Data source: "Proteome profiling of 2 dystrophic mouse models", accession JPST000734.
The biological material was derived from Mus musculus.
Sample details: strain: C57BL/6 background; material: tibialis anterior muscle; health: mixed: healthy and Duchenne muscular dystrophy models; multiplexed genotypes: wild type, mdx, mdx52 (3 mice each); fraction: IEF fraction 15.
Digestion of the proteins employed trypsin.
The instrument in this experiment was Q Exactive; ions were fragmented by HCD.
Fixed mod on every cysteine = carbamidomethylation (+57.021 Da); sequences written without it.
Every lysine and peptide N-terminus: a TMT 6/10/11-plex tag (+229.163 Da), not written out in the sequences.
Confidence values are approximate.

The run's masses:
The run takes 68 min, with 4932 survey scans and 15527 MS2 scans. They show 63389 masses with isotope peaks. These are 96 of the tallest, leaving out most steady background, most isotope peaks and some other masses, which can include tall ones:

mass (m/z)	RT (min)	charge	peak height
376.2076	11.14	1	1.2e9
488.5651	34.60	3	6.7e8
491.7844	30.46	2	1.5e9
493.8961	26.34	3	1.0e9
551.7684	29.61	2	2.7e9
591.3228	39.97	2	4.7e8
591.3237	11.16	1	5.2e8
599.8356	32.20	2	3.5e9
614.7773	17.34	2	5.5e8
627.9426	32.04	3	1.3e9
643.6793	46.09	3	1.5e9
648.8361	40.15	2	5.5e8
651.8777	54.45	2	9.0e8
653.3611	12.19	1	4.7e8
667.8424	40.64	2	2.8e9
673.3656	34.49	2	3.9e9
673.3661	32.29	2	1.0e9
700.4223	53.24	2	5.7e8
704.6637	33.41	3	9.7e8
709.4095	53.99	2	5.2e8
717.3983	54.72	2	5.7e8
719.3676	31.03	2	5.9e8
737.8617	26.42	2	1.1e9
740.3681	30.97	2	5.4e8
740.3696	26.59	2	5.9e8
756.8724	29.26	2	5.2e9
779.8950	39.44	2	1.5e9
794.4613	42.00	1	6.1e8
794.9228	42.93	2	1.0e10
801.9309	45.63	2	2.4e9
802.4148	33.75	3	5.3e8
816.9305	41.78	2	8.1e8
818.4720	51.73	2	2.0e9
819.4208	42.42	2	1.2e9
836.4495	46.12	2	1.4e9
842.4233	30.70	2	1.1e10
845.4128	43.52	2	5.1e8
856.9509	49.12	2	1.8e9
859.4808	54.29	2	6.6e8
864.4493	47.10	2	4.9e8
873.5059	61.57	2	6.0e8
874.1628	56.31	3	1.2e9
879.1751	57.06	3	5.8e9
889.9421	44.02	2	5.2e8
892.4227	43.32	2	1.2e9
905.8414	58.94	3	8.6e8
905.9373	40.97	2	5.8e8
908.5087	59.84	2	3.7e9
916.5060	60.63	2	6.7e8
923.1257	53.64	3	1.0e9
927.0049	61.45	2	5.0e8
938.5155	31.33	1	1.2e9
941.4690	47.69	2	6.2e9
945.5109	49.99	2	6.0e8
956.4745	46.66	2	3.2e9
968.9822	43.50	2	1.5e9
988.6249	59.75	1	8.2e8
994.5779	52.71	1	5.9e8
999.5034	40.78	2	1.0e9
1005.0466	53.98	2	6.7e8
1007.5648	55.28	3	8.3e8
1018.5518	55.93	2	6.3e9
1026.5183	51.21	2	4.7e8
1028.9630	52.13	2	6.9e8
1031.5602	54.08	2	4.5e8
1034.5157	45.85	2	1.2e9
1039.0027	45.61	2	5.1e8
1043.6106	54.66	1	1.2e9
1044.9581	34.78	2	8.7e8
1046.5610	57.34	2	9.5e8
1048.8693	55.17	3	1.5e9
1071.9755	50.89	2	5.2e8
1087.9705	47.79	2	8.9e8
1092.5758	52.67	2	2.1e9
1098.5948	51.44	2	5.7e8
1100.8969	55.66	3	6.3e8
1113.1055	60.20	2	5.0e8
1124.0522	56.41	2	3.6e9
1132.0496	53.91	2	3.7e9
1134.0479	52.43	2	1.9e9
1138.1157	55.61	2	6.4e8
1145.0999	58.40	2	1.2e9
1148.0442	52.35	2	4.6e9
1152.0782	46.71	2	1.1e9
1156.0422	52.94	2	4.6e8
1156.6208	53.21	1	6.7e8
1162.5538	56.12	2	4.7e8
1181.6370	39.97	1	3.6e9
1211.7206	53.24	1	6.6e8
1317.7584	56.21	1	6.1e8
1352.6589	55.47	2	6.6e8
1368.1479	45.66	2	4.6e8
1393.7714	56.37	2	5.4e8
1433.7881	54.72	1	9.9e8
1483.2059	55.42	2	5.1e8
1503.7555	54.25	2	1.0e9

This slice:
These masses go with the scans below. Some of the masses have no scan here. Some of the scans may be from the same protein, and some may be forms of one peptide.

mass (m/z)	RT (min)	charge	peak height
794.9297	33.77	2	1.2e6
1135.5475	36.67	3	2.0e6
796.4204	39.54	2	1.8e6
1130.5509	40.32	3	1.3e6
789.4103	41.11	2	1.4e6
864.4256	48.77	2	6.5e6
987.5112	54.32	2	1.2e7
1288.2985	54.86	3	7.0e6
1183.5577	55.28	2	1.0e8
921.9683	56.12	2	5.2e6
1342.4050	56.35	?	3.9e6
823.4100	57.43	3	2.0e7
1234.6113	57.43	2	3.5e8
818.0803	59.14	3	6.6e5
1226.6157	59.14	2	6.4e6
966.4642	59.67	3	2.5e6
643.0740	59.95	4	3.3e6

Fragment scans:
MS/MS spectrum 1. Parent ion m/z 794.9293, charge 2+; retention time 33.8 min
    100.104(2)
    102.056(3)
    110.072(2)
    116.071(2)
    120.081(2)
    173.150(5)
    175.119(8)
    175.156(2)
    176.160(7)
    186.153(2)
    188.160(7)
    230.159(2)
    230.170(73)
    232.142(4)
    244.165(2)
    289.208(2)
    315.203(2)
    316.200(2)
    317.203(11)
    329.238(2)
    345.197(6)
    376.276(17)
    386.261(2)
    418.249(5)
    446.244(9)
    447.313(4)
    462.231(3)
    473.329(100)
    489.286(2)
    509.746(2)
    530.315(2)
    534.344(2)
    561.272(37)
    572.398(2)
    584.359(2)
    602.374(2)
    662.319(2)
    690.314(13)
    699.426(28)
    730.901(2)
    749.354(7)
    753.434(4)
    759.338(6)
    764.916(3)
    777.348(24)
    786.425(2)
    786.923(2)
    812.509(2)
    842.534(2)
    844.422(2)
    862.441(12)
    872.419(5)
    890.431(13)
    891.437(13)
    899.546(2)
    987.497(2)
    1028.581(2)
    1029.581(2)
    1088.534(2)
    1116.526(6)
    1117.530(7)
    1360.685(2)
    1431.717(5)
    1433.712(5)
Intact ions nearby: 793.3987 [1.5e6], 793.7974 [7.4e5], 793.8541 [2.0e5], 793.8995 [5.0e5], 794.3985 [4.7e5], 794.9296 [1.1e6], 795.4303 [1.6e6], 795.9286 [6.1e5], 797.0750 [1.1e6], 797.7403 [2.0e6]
Proposed peptide: SEN[Deamidated]ESLPEPK (99%)
Source protein: MICOS complex subunit Mic27 (Apool, Q78IK4)
Assignments: 102.056 immonium E; 230.170 tag ion; 289.208 a1; 317.203 b1; 376.276 y1; 418.249 a2; 446.244 b2; 473.329 y2; 561.272 b3; 584.359 y3-H2O; 602.374 y3; 662.319 a4; 690.314 b4; 699.426 y4; 749.354 a5; 759.338 b5-H2O; 777.348 b5; 812.509 y5; 862.441 a6; 872.419 b6-H2O; 890.431 b6; 891.437 b6 isotope; 899.546 y6; 1028.581 y7; 1029.581 y7 isotope; 1088.534 a8; 1116.526 b8; 1117.530 b8 isotope

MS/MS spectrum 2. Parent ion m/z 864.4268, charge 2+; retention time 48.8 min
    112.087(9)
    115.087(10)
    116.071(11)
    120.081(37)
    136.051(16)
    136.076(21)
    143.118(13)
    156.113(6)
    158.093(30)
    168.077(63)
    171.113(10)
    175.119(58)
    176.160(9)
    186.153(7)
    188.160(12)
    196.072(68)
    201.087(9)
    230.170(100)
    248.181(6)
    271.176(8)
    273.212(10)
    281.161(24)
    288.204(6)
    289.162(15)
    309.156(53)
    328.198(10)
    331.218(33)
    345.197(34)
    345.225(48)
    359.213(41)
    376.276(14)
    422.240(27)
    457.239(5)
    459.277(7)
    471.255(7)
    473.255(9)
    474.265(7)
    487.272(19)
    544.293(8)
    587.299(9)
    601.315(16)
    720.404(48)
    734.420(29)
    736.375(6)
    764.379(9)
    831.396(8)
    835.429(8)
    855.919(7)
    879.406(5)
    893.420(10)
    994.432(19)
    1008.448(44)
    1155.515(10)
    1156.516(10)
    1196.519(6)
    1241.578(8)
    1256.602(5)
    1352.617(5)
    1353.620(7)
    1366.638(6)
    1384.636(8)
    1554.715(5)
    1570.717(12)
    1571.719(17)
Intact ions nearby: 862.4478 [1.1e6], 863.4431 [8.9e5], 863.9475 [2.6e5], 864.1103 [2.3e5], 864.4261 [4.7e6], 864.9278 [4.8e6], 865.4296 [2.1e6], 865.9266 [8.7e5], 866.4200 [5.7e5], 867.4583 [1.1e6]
Proposed peptide: not identified

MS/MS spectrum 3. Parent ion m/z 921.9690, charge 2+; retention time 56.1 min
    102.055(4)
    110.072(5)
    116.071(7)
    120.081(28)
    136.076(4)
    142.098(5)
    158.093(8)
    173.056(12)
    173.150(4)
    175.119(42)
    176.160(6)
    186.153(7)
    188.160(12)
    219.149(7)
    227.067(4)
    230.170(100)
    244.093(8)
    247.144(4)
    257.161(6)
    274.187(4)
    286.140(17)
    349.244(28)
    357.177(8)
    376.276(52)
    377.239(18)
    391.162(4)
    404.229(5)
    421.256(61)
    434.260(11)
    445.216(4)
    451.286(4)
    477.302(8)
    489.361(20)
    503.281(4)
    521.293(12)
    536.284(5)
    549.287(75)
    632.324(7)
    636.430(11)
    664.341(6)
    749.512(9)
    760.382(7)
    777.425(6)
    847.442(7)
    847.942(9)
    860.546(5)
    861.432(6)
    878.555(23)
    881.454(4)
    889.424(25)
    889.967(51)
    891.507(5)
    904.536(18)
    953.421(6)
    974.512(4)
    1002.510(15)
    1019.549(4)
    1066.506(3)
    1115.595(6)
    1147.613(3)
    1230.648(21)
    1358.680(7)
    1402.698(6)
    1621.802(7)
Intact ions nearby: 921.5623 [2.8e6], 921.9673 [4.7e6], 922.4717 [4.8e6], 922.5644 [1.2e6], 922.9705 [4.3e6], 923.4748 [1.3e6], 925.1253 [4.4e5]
Proposed peptide: FGDM[Oxidation]QEIIQN[Deamidated]FVR (99%)
Source protein: Protein NDRG2 (Ndrg2, Q9QYG0)
Assignments: 102.055 immonium E; 120.081 immonium F; 158.093 y1-NH3; 175.119 y1; 230.170 tag ion; 257.161 y2-NH3; 274.187 y2; 349.244 a1; 357.177 int(IQN[Deamidated]); 377.239 b1; 391.162 int(QN[Deamidated]F); 404.229 y3-NH3; 421.256 y3; 434.260 b2; 521.293 a3; 536.284 y4; 549.287 b3; 632.324 b4-CH4SO; 664.341 y5; 760.382 b5-CH4SO; 777.425 y6; 889.424 b6-CH4SO; 889.967 prec-CH4SO^2; 953.421 b6; 1002.510 b7-CH4SO; 1019.549 y8; 1066.506 b7; 1115.595 b8-CH4SO; 1147.613 y9; 1230.648 y10-CH4SO; 1358.680 b10-CH4SO; 1402.698 y12-CH4SO

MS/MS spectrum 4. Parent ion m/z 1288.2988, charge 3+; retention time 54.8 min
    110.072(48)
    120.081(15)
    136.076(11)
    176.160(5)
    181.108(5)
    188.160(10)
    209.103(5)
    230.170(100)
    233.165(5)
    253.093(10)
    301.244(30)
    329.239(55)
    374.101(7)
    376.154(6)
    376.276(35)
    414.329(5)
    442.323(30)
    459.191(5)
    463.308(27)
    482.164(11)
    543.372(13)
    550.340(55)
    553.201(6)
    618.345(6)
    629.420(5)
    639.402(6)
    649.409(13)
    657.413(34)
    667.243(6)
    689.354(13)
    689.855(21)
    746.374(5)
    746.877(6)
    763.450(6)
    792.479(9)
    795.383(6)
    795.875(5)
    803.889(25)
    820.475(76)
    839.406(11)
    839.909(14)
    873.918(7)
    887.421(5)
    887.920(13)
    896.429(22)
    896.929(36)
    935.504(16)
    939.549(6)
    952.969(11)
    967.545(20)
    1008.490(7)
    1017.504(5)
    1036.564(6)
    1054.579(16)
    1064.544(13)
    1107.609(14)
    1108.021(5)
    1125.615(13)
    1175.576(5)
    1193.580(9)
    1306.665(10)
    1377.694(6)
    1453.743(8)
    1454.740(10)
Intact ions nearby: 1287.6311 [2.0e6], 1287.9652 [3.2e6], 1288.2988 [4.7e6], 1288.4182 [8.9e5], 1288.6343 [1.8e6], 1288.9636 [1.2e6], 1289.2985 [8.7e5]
Proposed peptide: VITNYFSAHDNDANLQM[Oxidation]DIFLEEDGNVSSK selected as M+2 (98%)
Source protein: Coagulation factor XIII A chain (F13a1, Q8BH61)
Assignments: 110.072 immonium H; 120.081 immonium F; 136.076 immonium Y; 181.108 int(AH-CO); 209.103 int(AH); 230.170 tag ion; 253.093 int(HD); 301.244 a1; 329.239 b1; 376.154 int(M[Oxidation]DI); 376.276 y1; 414.329 a2; 442.323 b2; 463.308 y2; 482.164 int(HDND); 543.372 b3; 550.340 y3; 629.420 a4; 639.402 b4-H2O; 649.409 y4; 657.413 b4; 689.354 b10^2; 689.855 b10^2 isotope; 746.374 b11^2; 746.877 b11^2 isotope; 763.450 y5; 792.479 a5; 795.383 b12-NH3^2; 803.889 b12^2; 820.475 b5; 839.406 b13^2; 839.909 b13^2 isotope; 887.421 b14-H2O^2; 887.920 b14-NH3^2; 896.429 b14^2; 896.929 b14^2 isotope; 935.504 y7; 939.549 a6; 952.969 b15^2; 967.545 b6; 1008.490 b16-NH3^2; 1036.564 b7-H2O; 1054.579 b7; 1064.544 y8; 1107.609 b8-H2O; 1125.615 b8; 1175.576 y9-H2O; 1193.580 y9; 1306.665 y10; 1377.694 b10; 1453.743 y11; 1454.740 y11 isotope

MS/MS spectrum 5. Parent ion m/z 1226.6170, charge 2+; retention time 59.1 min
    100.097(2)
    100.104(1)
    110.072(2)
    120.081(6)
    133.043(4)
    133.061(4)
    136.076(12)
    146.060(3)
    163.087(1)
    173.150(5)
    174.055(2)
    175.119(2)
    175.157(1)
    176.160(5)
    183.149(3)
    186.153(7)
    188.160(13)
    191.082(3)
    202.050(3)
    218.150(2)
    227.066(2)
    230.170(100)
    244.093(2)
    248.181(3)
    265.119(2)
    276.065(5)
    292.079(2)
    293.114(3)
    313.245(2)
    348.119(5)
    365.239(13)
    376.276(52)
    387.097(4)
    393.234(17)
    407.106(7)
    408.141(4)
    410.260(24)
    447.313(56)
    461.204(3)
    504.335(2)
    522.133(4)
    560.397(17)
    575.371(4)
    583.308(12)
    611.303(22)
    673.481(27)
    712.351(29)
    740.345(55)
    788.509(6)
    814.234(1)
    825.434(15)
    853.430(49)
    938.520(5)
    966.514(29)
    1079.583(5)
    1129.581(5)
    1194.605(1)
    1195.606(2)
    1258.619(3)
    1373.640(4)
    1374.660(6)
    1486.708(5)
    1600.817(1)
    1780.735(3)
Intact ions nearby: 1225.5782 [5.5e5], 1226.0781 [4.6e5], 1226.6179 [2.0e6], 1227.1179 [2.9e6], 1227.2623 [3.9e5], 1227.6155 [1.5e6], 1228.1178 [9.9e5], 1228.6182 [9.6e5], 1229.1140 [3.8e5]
Proposed peptide: YW[Dioxidation]ELIYEDCMDLIAK (90%)
Source protein: Citrate synthase, mitochondrial (Cs, Q9CZU6)
Assignments: 133.043 immonium C(cam); 136.076 immonium Y; 230.170 tag ion; 265.119 int(YE-CO); 276.065 int(DC); 292.079 int(CM); 293.114 int(YE); 348.119 int(W[Dioxidation]E); 365.239 a1; 376.276 y1; 393.234 b1; 407.106 int(DCM); 408.141 int(YED); 447.313 y2; 461.204 int(W[Dioxidation]EL); 522.133 int(DCMD); 560.397 y3; 583.308 a2; 611.303 b2; 673.481 y4; 712.351 a3; 740.345 b3; 788.509 y5; 825.434 a4; 853.430 b4; 938.520 a5; 966.514 b5; 1079.583 y7; 1129.581 b6; 1194.605 y8; 1195.606 y8 isotope; 1258.619 b7; 1373.640 b8; 1486.708 y10

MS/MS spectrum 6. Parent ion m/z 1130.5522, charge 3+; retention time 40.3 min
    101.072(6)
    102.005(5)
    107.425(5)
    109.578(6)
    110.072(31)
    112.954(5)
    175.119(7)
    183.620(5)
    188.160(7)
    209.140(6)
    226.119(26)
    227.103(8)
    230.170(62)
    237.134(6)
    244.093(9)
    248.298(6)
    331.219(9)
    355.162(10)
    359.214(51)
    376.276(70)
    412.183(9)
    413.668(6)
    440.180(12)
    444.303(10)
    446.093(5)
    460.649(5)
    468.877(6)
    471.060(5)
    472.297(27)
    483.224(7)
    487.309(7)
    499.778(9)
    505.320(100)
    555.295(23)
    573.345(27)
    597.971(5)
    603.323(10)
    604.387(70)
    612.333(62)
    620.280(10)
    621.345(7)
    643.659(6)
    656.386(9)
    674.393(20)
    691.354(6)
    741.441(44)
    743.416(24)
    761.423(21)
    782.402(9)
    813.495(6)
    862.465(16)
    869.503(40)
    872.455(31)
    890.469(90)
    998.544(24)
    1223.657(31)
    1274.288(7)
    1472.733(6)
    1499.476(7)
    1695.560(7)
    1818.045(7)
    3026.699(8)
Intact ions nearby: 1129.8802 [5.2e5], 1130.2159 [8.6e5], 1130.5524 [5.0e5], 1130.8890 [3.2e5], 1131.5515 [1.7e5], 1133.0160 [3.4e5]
Proposed peptide: EITTSEPGSSEMGASDQLDPQEGAHVEK selected as M+2 (90%)
Source protein: Golgi-specific brefeldin A-resistance guanine nucleotide exchange factor 1 (Gbf1, Q6DFZ1)
Assignments: 101.072 immonium Q; 110.072 immonium H; 209.140 int(HV-CO); 226.119 int(PQ); 227.103 int(EP); 230.170 tag ion; 237.134 int(HV); 244.093 int(DQ); 331.219 a1; 355.162 int(PQE); 359.214 b1; 376.276 y1; 412.183 int(PQEG); 444.303 a2; 472.297 b2; 483.224 int(PQEGA); 487.309 y2-H2O; 499.778 y7^2; 505.320 y2; 555.295 y8-NH3^2; 573.345 b3; 603.323 y9-H2O^2; 604.387 y3; 612.333 y9^2; 620.280 int(PQEGAH); 656.386 b4-H2O; 674.393 b4; 741.441 y4; 743.416 b5-H2O; 761.423 b5; 869.503 y6; 872.455 b6-H2O; 890.469 b6; 998.544 y7; 1223.657 y9

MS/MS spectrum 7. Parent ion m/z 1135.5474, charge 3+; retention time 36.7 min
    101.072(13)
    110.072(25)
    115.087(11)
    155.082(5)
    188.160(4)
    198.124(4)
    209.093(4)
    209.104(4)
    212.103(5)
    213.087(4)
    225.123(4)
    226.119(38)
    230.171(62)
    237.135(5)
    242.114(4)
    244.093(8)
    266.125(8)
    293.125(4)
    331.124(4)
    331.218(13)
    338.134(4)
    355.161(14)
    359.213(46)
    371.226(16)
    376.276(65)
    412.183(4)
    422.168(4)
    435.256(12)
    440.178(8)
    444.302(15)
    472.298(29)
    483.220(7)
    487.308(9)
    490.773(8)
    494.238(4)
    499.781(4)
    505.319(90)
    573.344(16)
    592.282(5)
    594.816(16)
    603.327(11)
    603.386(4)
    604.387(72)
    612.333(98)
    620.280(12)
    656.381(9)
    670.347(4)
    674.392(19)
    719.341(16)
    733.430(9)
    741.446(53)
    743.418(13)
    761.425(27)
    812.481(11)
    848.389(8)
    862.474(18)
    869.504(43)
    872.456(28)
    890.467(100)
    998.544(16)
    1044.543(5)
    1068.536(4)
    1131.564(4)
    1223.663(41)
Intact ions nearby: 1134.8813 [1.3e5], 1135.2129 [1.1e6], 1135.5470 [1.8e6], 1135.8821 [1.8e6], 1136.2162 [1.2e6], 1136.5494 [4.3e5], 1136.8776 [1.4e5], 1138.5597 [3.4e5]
Proposed peptide: EITTSEPGSSEM[Oxidation]GASDQLDPQEGAHVEK selected as M+1 (95%)
Source protein: Golgi-specific brefeldin A-resistance guanine nucleotide exchange factor 1 (Gbf1, Q6DFZ1)
Assignments: 101.072 immonium Q; 110.072 immonium H; 155.082 int(PG); 198.124 int(PQ-CO); 209.104 int(AH); 213.087 int(DP); 226.119 int(PQ); 230.171 tag ion; 237.135 int(HV); 242.114 int(PGS); 244.093 int(DQ); 266.125 int(GAH); 331.124 int(SDQ); 331.218 a1; 355.161 int(PQE); 359.213 b1; 371.226 y4^2; 376.276 y1; 412.183 int(PQEG); 435.256 y6^2; 444.302 a2; 472.298 b2; 483.220 int(PQEGA); 487.308 y2-H2O; 490.773 y7-H2O^2; 499.781 y7^2; 505.319 y2; 573.344 b3; 603.327 y9-H2O^2; 604.387 y3; 612.333 y9^2; 620.280 int(PQEGAH); 656.381 b4-H2O; 674.392 b4; 733.430 a5; 741.446 y4; 743.418 b5-H2O; 761.425 b5; 812.481 y5; 862.474 a6; 869.504 y6; 872.456 b6-H2O; 890.467 b6; 998.544 y7; 1044.543 b8; 1131.564 b9; 1223.663 y9

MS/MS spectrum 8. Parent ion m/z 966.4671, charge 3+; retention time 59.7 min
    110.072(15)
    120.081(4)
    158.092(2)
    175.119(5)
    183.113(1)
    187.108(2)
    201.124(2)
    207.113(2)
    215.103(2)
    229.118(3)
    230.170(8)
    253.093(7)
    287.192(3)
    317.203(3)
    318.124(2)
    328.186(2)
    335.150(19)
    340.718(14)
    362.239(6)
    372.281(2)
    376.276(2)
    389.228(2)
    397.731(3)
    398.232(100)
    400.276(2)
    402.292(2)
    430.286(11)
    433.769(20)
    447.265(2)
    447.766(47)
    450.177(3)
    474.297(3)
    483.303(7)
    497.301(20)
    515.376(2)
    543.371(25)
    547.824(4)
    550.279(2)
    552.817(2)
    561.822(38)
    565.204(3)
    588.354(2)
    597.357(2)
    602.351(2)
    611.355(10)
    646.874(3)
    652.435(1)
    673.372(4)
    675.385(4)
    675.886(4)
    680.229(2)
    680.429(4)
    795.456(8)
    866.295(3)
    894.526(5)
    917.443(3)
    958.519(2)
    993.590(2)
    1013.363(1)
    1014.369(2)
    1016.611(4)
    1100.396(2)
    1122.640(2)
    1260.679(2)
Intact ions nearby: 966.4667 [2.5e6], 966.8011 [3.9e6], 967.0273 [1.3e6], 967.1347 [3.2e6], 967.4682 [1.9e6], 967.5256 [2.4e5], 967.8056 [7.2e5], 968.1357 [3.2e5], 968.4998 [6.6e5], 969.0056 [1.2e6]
Proposed peptide: SILHDVVEVAGLTSFSFGEDDDCR (99%)
Source protein: Sperm-associated antigen 7 (Spag7, Q7TNE3)
Assignments: 110.072 immonium H; 120.081 immonium F; 158.092 y1-NH3; 175.119 y1; 187.108 int(DV-CO); 201.124 int(VE-CO); 215.103 int(DV); 229.118 int(VE); 230.170 tag ion; 253.093 int(HD); 317.203 b1; 318.124 y2-NH3; 328.186 int(VVE); 335.150 y2; 340.718 b4^2; 389.228 b5-H2O^2; 398.232 b5^2; 402.292 a2; 430.286 b2; 447.766 b6^2; 450.177 y3; 497.301 b7^2; 515.376 a3; 543.371 b3; 552.817 b8-H2O^2; 561.822 b8^2; 565.204 y4; 602.351 b9-H2O^2; 611.355 b9^2; 646.874 b10^2; 652.435 a4; 675.385 b11^2; 675.886 b11^2 isotope; 680.229 y5; 680.429 b4; 795.456 b5; 866.295 y7; 894.526 b6; 993.590 b7; 1013.363 y8; 1014.369 y8 isotope; 1100.396 y9; 1122.640 b8

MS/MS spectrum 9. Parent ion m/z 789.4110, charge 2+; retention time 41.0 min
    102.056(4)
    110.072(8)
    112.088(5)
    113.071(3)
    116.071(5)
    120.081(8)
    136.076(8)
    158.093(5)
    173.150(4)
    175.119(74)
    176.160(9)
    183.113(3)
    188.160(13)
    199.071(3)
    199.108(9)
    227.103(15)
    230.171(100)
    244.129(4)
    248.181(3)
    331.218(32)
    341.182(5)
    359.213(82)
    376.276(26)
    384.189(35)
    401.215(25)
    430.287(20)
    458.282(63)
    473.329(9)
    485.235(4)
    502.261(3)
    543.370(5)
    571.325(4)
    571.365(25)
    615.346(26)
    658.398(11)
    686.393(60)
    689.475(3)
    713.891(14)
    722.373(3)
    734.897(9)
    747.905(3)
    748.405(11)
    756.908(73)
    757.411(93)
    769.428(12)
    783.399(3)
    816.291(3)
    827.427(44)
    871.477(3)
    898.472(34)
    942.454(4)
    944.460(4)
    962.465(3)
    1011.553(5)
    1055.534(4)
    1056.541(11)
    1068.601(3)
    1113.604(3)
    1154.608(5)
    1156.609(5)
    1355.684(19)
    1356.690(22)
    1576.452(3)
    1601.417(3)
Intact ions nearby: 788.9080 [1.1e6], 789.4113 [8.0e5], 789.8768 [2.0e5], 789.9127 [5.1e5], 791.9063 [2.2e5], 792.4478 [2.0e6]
Proposed peptide: EVIDM[Oxidation]ELTPER selected as M+1 (99%)
Source protein: E3 ubiquitin-protein ligase RNF213 (Rnf213, E9Q555)
Assignments: 102.056 immonium E; 112.088 immonium R-NH3; 158.093 y1-NH3; 175.119 y1; 199.108 int(TP); 227.103 int(PE); 230.171 tag ion; 331.218 a1; 359.213 b1; 384.189 y3-NH3; 401.215 y3; 430.287 a2; 458.282 b2; 485.235 y4-NH3; 502.261 y4; 543.370 a3; 571.365 b3; 615.346 y5; 658.398 a4; 686.393 b4; 756.908 prec-CH4SO^2; 757.411 prec-CH4SO^2 isotope; 769.428 b5-CH4SO; 827.427 y7-CH4SO; 898.472 b6-CH4SO; 942.454 y8-CH4SO; 944.460 b6-H2O; 962.465 b6; 1011.553 b7-CH4SO; 1055.534 y9-CH4SO; 1056.541 y9-CH4SO isotope; 1154.608 y10-CH4SO

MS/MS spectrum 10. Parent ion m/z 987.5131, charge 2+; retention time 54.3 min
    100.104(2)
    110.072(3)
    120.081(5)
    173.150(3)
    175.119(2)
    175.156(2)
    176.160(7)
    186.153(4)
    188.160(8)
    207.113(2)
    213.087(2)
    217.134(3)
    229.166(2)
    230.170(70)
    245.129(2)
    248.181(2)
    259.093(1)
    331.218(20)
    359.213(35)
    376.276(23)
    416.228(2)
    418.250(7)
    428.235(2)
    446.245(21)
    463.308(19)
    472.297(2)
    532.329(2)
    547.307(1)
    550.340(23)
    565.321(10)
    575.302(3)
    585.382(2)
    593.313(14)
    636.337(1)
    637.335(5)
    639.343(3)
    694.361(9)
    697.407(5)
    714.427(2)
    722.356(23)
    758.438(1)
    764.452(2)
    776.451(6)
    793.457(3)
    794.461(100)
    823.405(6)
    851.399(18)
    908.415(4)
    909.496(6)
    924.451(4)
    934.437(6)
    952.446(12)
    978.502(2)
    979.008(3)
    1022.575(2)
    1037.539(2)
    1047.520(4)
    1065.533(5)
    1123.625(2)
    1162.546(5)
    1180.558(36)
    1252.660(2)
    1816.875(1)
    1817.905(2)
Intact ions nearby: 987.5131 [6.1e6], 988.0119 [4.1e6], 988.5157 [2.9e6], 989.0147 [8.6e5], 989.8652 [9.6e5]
Proposed peptide: ESFEETLDPFSSK (99%)
Source protein: Coagulation factor XIII A chain (F13a1, Q8BH61)
Assignments: 120.081 immonium F; 213.087 int(DP); 217.134 int(PF-CO); 230.170 tag ion; 245.129 int(PF); 259.093 int(EE); 331.218 a1; 359.213 b1; 376.276 y1; 418.250 a2; 428.235 b2-H2O; 446.245 b2; 463.308 y2; 532.329 y3-H2O; 550.340 y3; 565.321 a3; 575.302 b3-H2O; 593.313 b3; 694.361 a4; 697.407 y4; 722.356 b4; 776.451 y5-H2O; 794.461 y5; 823.405 a5; 851.399 b5; 909.496 y6; 924.451 a6; 934.437 b6-H2O; 952.446 b6; 978.502 prec-H2O^2; 979.008 prec-H2O^2 isotope; 1022.575 y7; 1037.539 a7; 1047.520 b7-H2O; 1065.533 b7; 1123.625 y8; 1162.546 b8-H2O; 1180.558 b8; 1252.660 y9

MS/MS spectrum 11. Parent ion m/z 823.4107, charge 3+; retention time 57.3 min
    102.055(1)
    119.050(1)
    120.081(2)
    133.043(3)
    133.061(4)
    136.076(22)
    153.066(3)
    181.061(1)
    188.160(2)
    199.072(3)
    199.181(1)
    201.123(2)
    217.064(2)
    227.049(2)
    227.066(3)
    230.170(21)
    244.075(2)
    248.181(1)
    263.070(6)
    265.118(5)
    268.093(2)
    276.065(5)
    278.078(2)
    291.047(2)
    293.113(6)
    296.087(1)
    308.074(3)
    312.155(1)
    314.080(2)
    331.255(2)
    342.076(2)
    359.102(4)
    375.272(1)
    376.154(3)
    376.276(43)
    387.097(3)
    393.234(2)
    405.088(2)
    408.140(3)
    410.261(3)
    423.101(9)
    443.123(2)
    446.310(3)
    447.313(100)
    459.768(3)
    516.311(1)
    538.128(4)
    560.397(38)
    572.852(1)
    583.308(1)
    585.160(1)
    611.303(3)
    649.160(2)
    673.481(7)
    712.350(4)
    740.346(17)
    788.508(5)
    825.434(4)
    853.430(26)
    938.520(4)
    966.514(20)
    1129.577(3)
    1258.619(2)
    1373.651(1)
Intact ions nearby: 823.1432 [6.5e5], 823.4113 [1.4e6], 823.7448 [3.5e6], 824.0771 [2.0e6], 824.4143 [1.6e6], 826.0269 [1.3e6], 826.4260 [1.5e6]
Against scan 5, the neutral mass is about 15.99 Da heavier. Shared peaks include that scan's b6, b7, b8, y1, y2, y3, y4 and y5.
Proposed peptide: YW[Dioxidation]ELIYEDCM[Oxidation]DLIAK (90%)
Source protein: Citrate synthase, mitochondrial (Cs, Q9CZU6)
Assignments: 102.055 immonium E; 133.043 immonium C(cam); 136.076 immonium Y; 230.170 tag ion; 263.070 int(M[Oxidation]D); 265.118 int(YE-CO); 276.065 int(DC); 293.113 int(YE); 308.074 int(CM[Oxidation]); 376.154 int(M[Oxidation]DL); 376.276 y1; 393.234 b1; 408.140 int(YED); 423.101 int(DCM[Oxidation]); 447.313 y2; 538.128 int(DCM[Oxidation]D); 560.397 y3; 583.308 a2; 611.303 b2; 673.481 y4; 712.350 a3; 740.346 b3; 788.508 y5; 825.434 a4; 853.430 b4; 938.520 a5; 966.514 b5; 1129.577 b6; 1258.619 b7; 1373.651 b8

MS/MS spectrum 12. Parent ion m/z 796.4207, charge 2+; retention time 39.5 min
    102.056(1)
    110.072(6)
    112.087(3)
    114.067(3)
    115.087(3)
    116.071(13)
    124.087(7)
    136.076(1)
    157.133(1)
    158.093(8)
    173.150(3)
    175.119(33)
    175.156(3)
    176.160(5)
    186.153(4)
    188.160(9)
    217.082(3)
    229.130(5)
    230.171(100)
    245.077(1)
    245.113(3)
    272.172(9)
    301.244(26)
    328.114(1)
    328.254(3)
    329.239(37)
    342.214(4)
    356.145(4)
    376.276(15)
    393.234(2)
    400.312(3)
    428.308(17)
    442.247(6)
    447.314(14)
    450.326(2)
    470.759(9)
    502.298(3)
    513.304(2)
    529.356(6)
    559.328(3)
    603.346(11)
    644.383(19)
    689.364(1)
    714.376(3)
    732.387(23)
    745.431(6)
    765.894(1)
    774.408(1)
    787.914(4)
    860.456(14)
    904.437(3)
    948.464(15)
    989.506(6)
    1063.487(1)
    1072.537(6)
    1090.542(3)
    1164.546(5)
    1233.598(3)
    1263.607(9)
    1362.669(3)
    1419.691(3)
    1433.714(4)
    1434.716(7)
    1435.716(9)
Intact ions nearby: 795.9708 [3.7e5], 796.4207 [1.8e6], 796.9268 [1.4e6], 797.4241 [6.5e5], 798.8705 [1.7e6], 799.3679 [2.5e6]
Proposed peptide: VVTDTDETE[Methyl]LAR (90%)
Source protein: Eukaryotic translation initiation factor 2 subunit 1 (Eif2s1, Q6ZWX6)
Assignments: 102.056 immonium E; 112.087 immonium R-NH3; 158.093 y1-NH3; 175.119 y1; 217.082 int(TD); 229.130 y2-NH3; 230.171 tag ion; 245.077 int(DE); 245.113 int(TE[Methyl]); 301.244 a1; 329.239 b1; 342.214 y3-NH3; 400.312 a2; 428.308 b2; 502.298 y4; 529.356 b3; 603.346 y5; 644.383 b4; 714.376 y6-H2O; 732.387 y6; 745.431 b5; 787.914 prec-NH3^2; 860.456 b6; 948.464 y8; 989.506 b7; 1063.487 y9; 1072.537 b8-H2O; 1090.542 b8; 1164.546 y10; 1233.598 b9; 1263.607 y11

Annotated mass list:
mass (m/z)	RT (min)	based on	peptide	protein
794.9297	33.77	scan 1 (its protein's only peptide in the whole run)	SEN[Deamidated]ESLPEPK	Apool (rests on one peptide)
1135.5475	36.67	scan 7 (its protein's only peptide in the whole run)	EITTSEPGSSEM[Oxidation]GASDQLDPQEGAHVEK selected as M+1	Gbf1 (rests on one peptide)
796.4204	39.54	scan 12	VVTDTDETE[Methyl]LAR	Eif2s1
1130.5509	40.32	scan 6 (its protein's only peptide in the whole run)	EITTSEPGSSEMGASDQLDPQEGAHVEK selected as M+2	Gbf1 (rests on one peptide)
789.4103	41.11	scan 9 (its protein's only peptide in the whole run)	EVIDM[Oxidation]ELTPER selected as M+1	Rnf213 (rests on one peptide)
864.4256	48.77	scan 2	no label	-
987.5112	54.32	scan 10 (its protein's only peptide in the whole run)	ESFEETLDPFSSK	F13a1 (rests on one peptide)
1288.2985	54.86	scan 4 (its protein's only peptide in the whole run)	VITNYFSAHDNDANLQM[Oxidation]DIFLEEDGNVSSK selected as M+2	F13a1 (rests on one peptide)
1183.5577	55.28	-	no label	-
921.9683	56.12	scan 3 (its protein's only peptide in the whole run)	FGDM[Oxidation]QEIIQN[Deamidated]FVR	Ndrg2 (rests on one peptide)
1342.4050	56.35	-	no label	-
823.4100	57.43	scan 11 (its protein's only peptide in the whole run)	YW[Dioxidation]ELIYEDCM[Oxidation]DLIAK	Cs (rests on one peptide)
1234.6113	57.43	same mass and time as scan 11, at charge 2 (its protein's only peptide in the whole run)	YW[Dioxidation]ELIYEDCM[Oxidation]DLIAK	Cs (rests on one peptide)
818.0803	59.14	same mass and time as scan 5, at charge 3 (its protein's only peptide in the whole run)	YW[Dioxidation]ELIYEDCMDLIAK	Cs (rests on one peptide)
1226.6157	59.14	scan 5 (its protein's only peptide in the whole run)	YW[Dioxidation]ELIYEDCMDLIAK	Cs (rests on one peptide)
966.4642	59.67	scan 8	SILHDVVEVAGLTSFSFGEDDDCR	Spag7
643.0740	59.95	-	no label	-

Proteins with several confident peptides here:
- Scans 4 and 10: 2 peptides of Coagulation factor XIII A chain (F13a1, Q8BH61). These scans cover residues 335-364 and 572-584 of its 732 residues.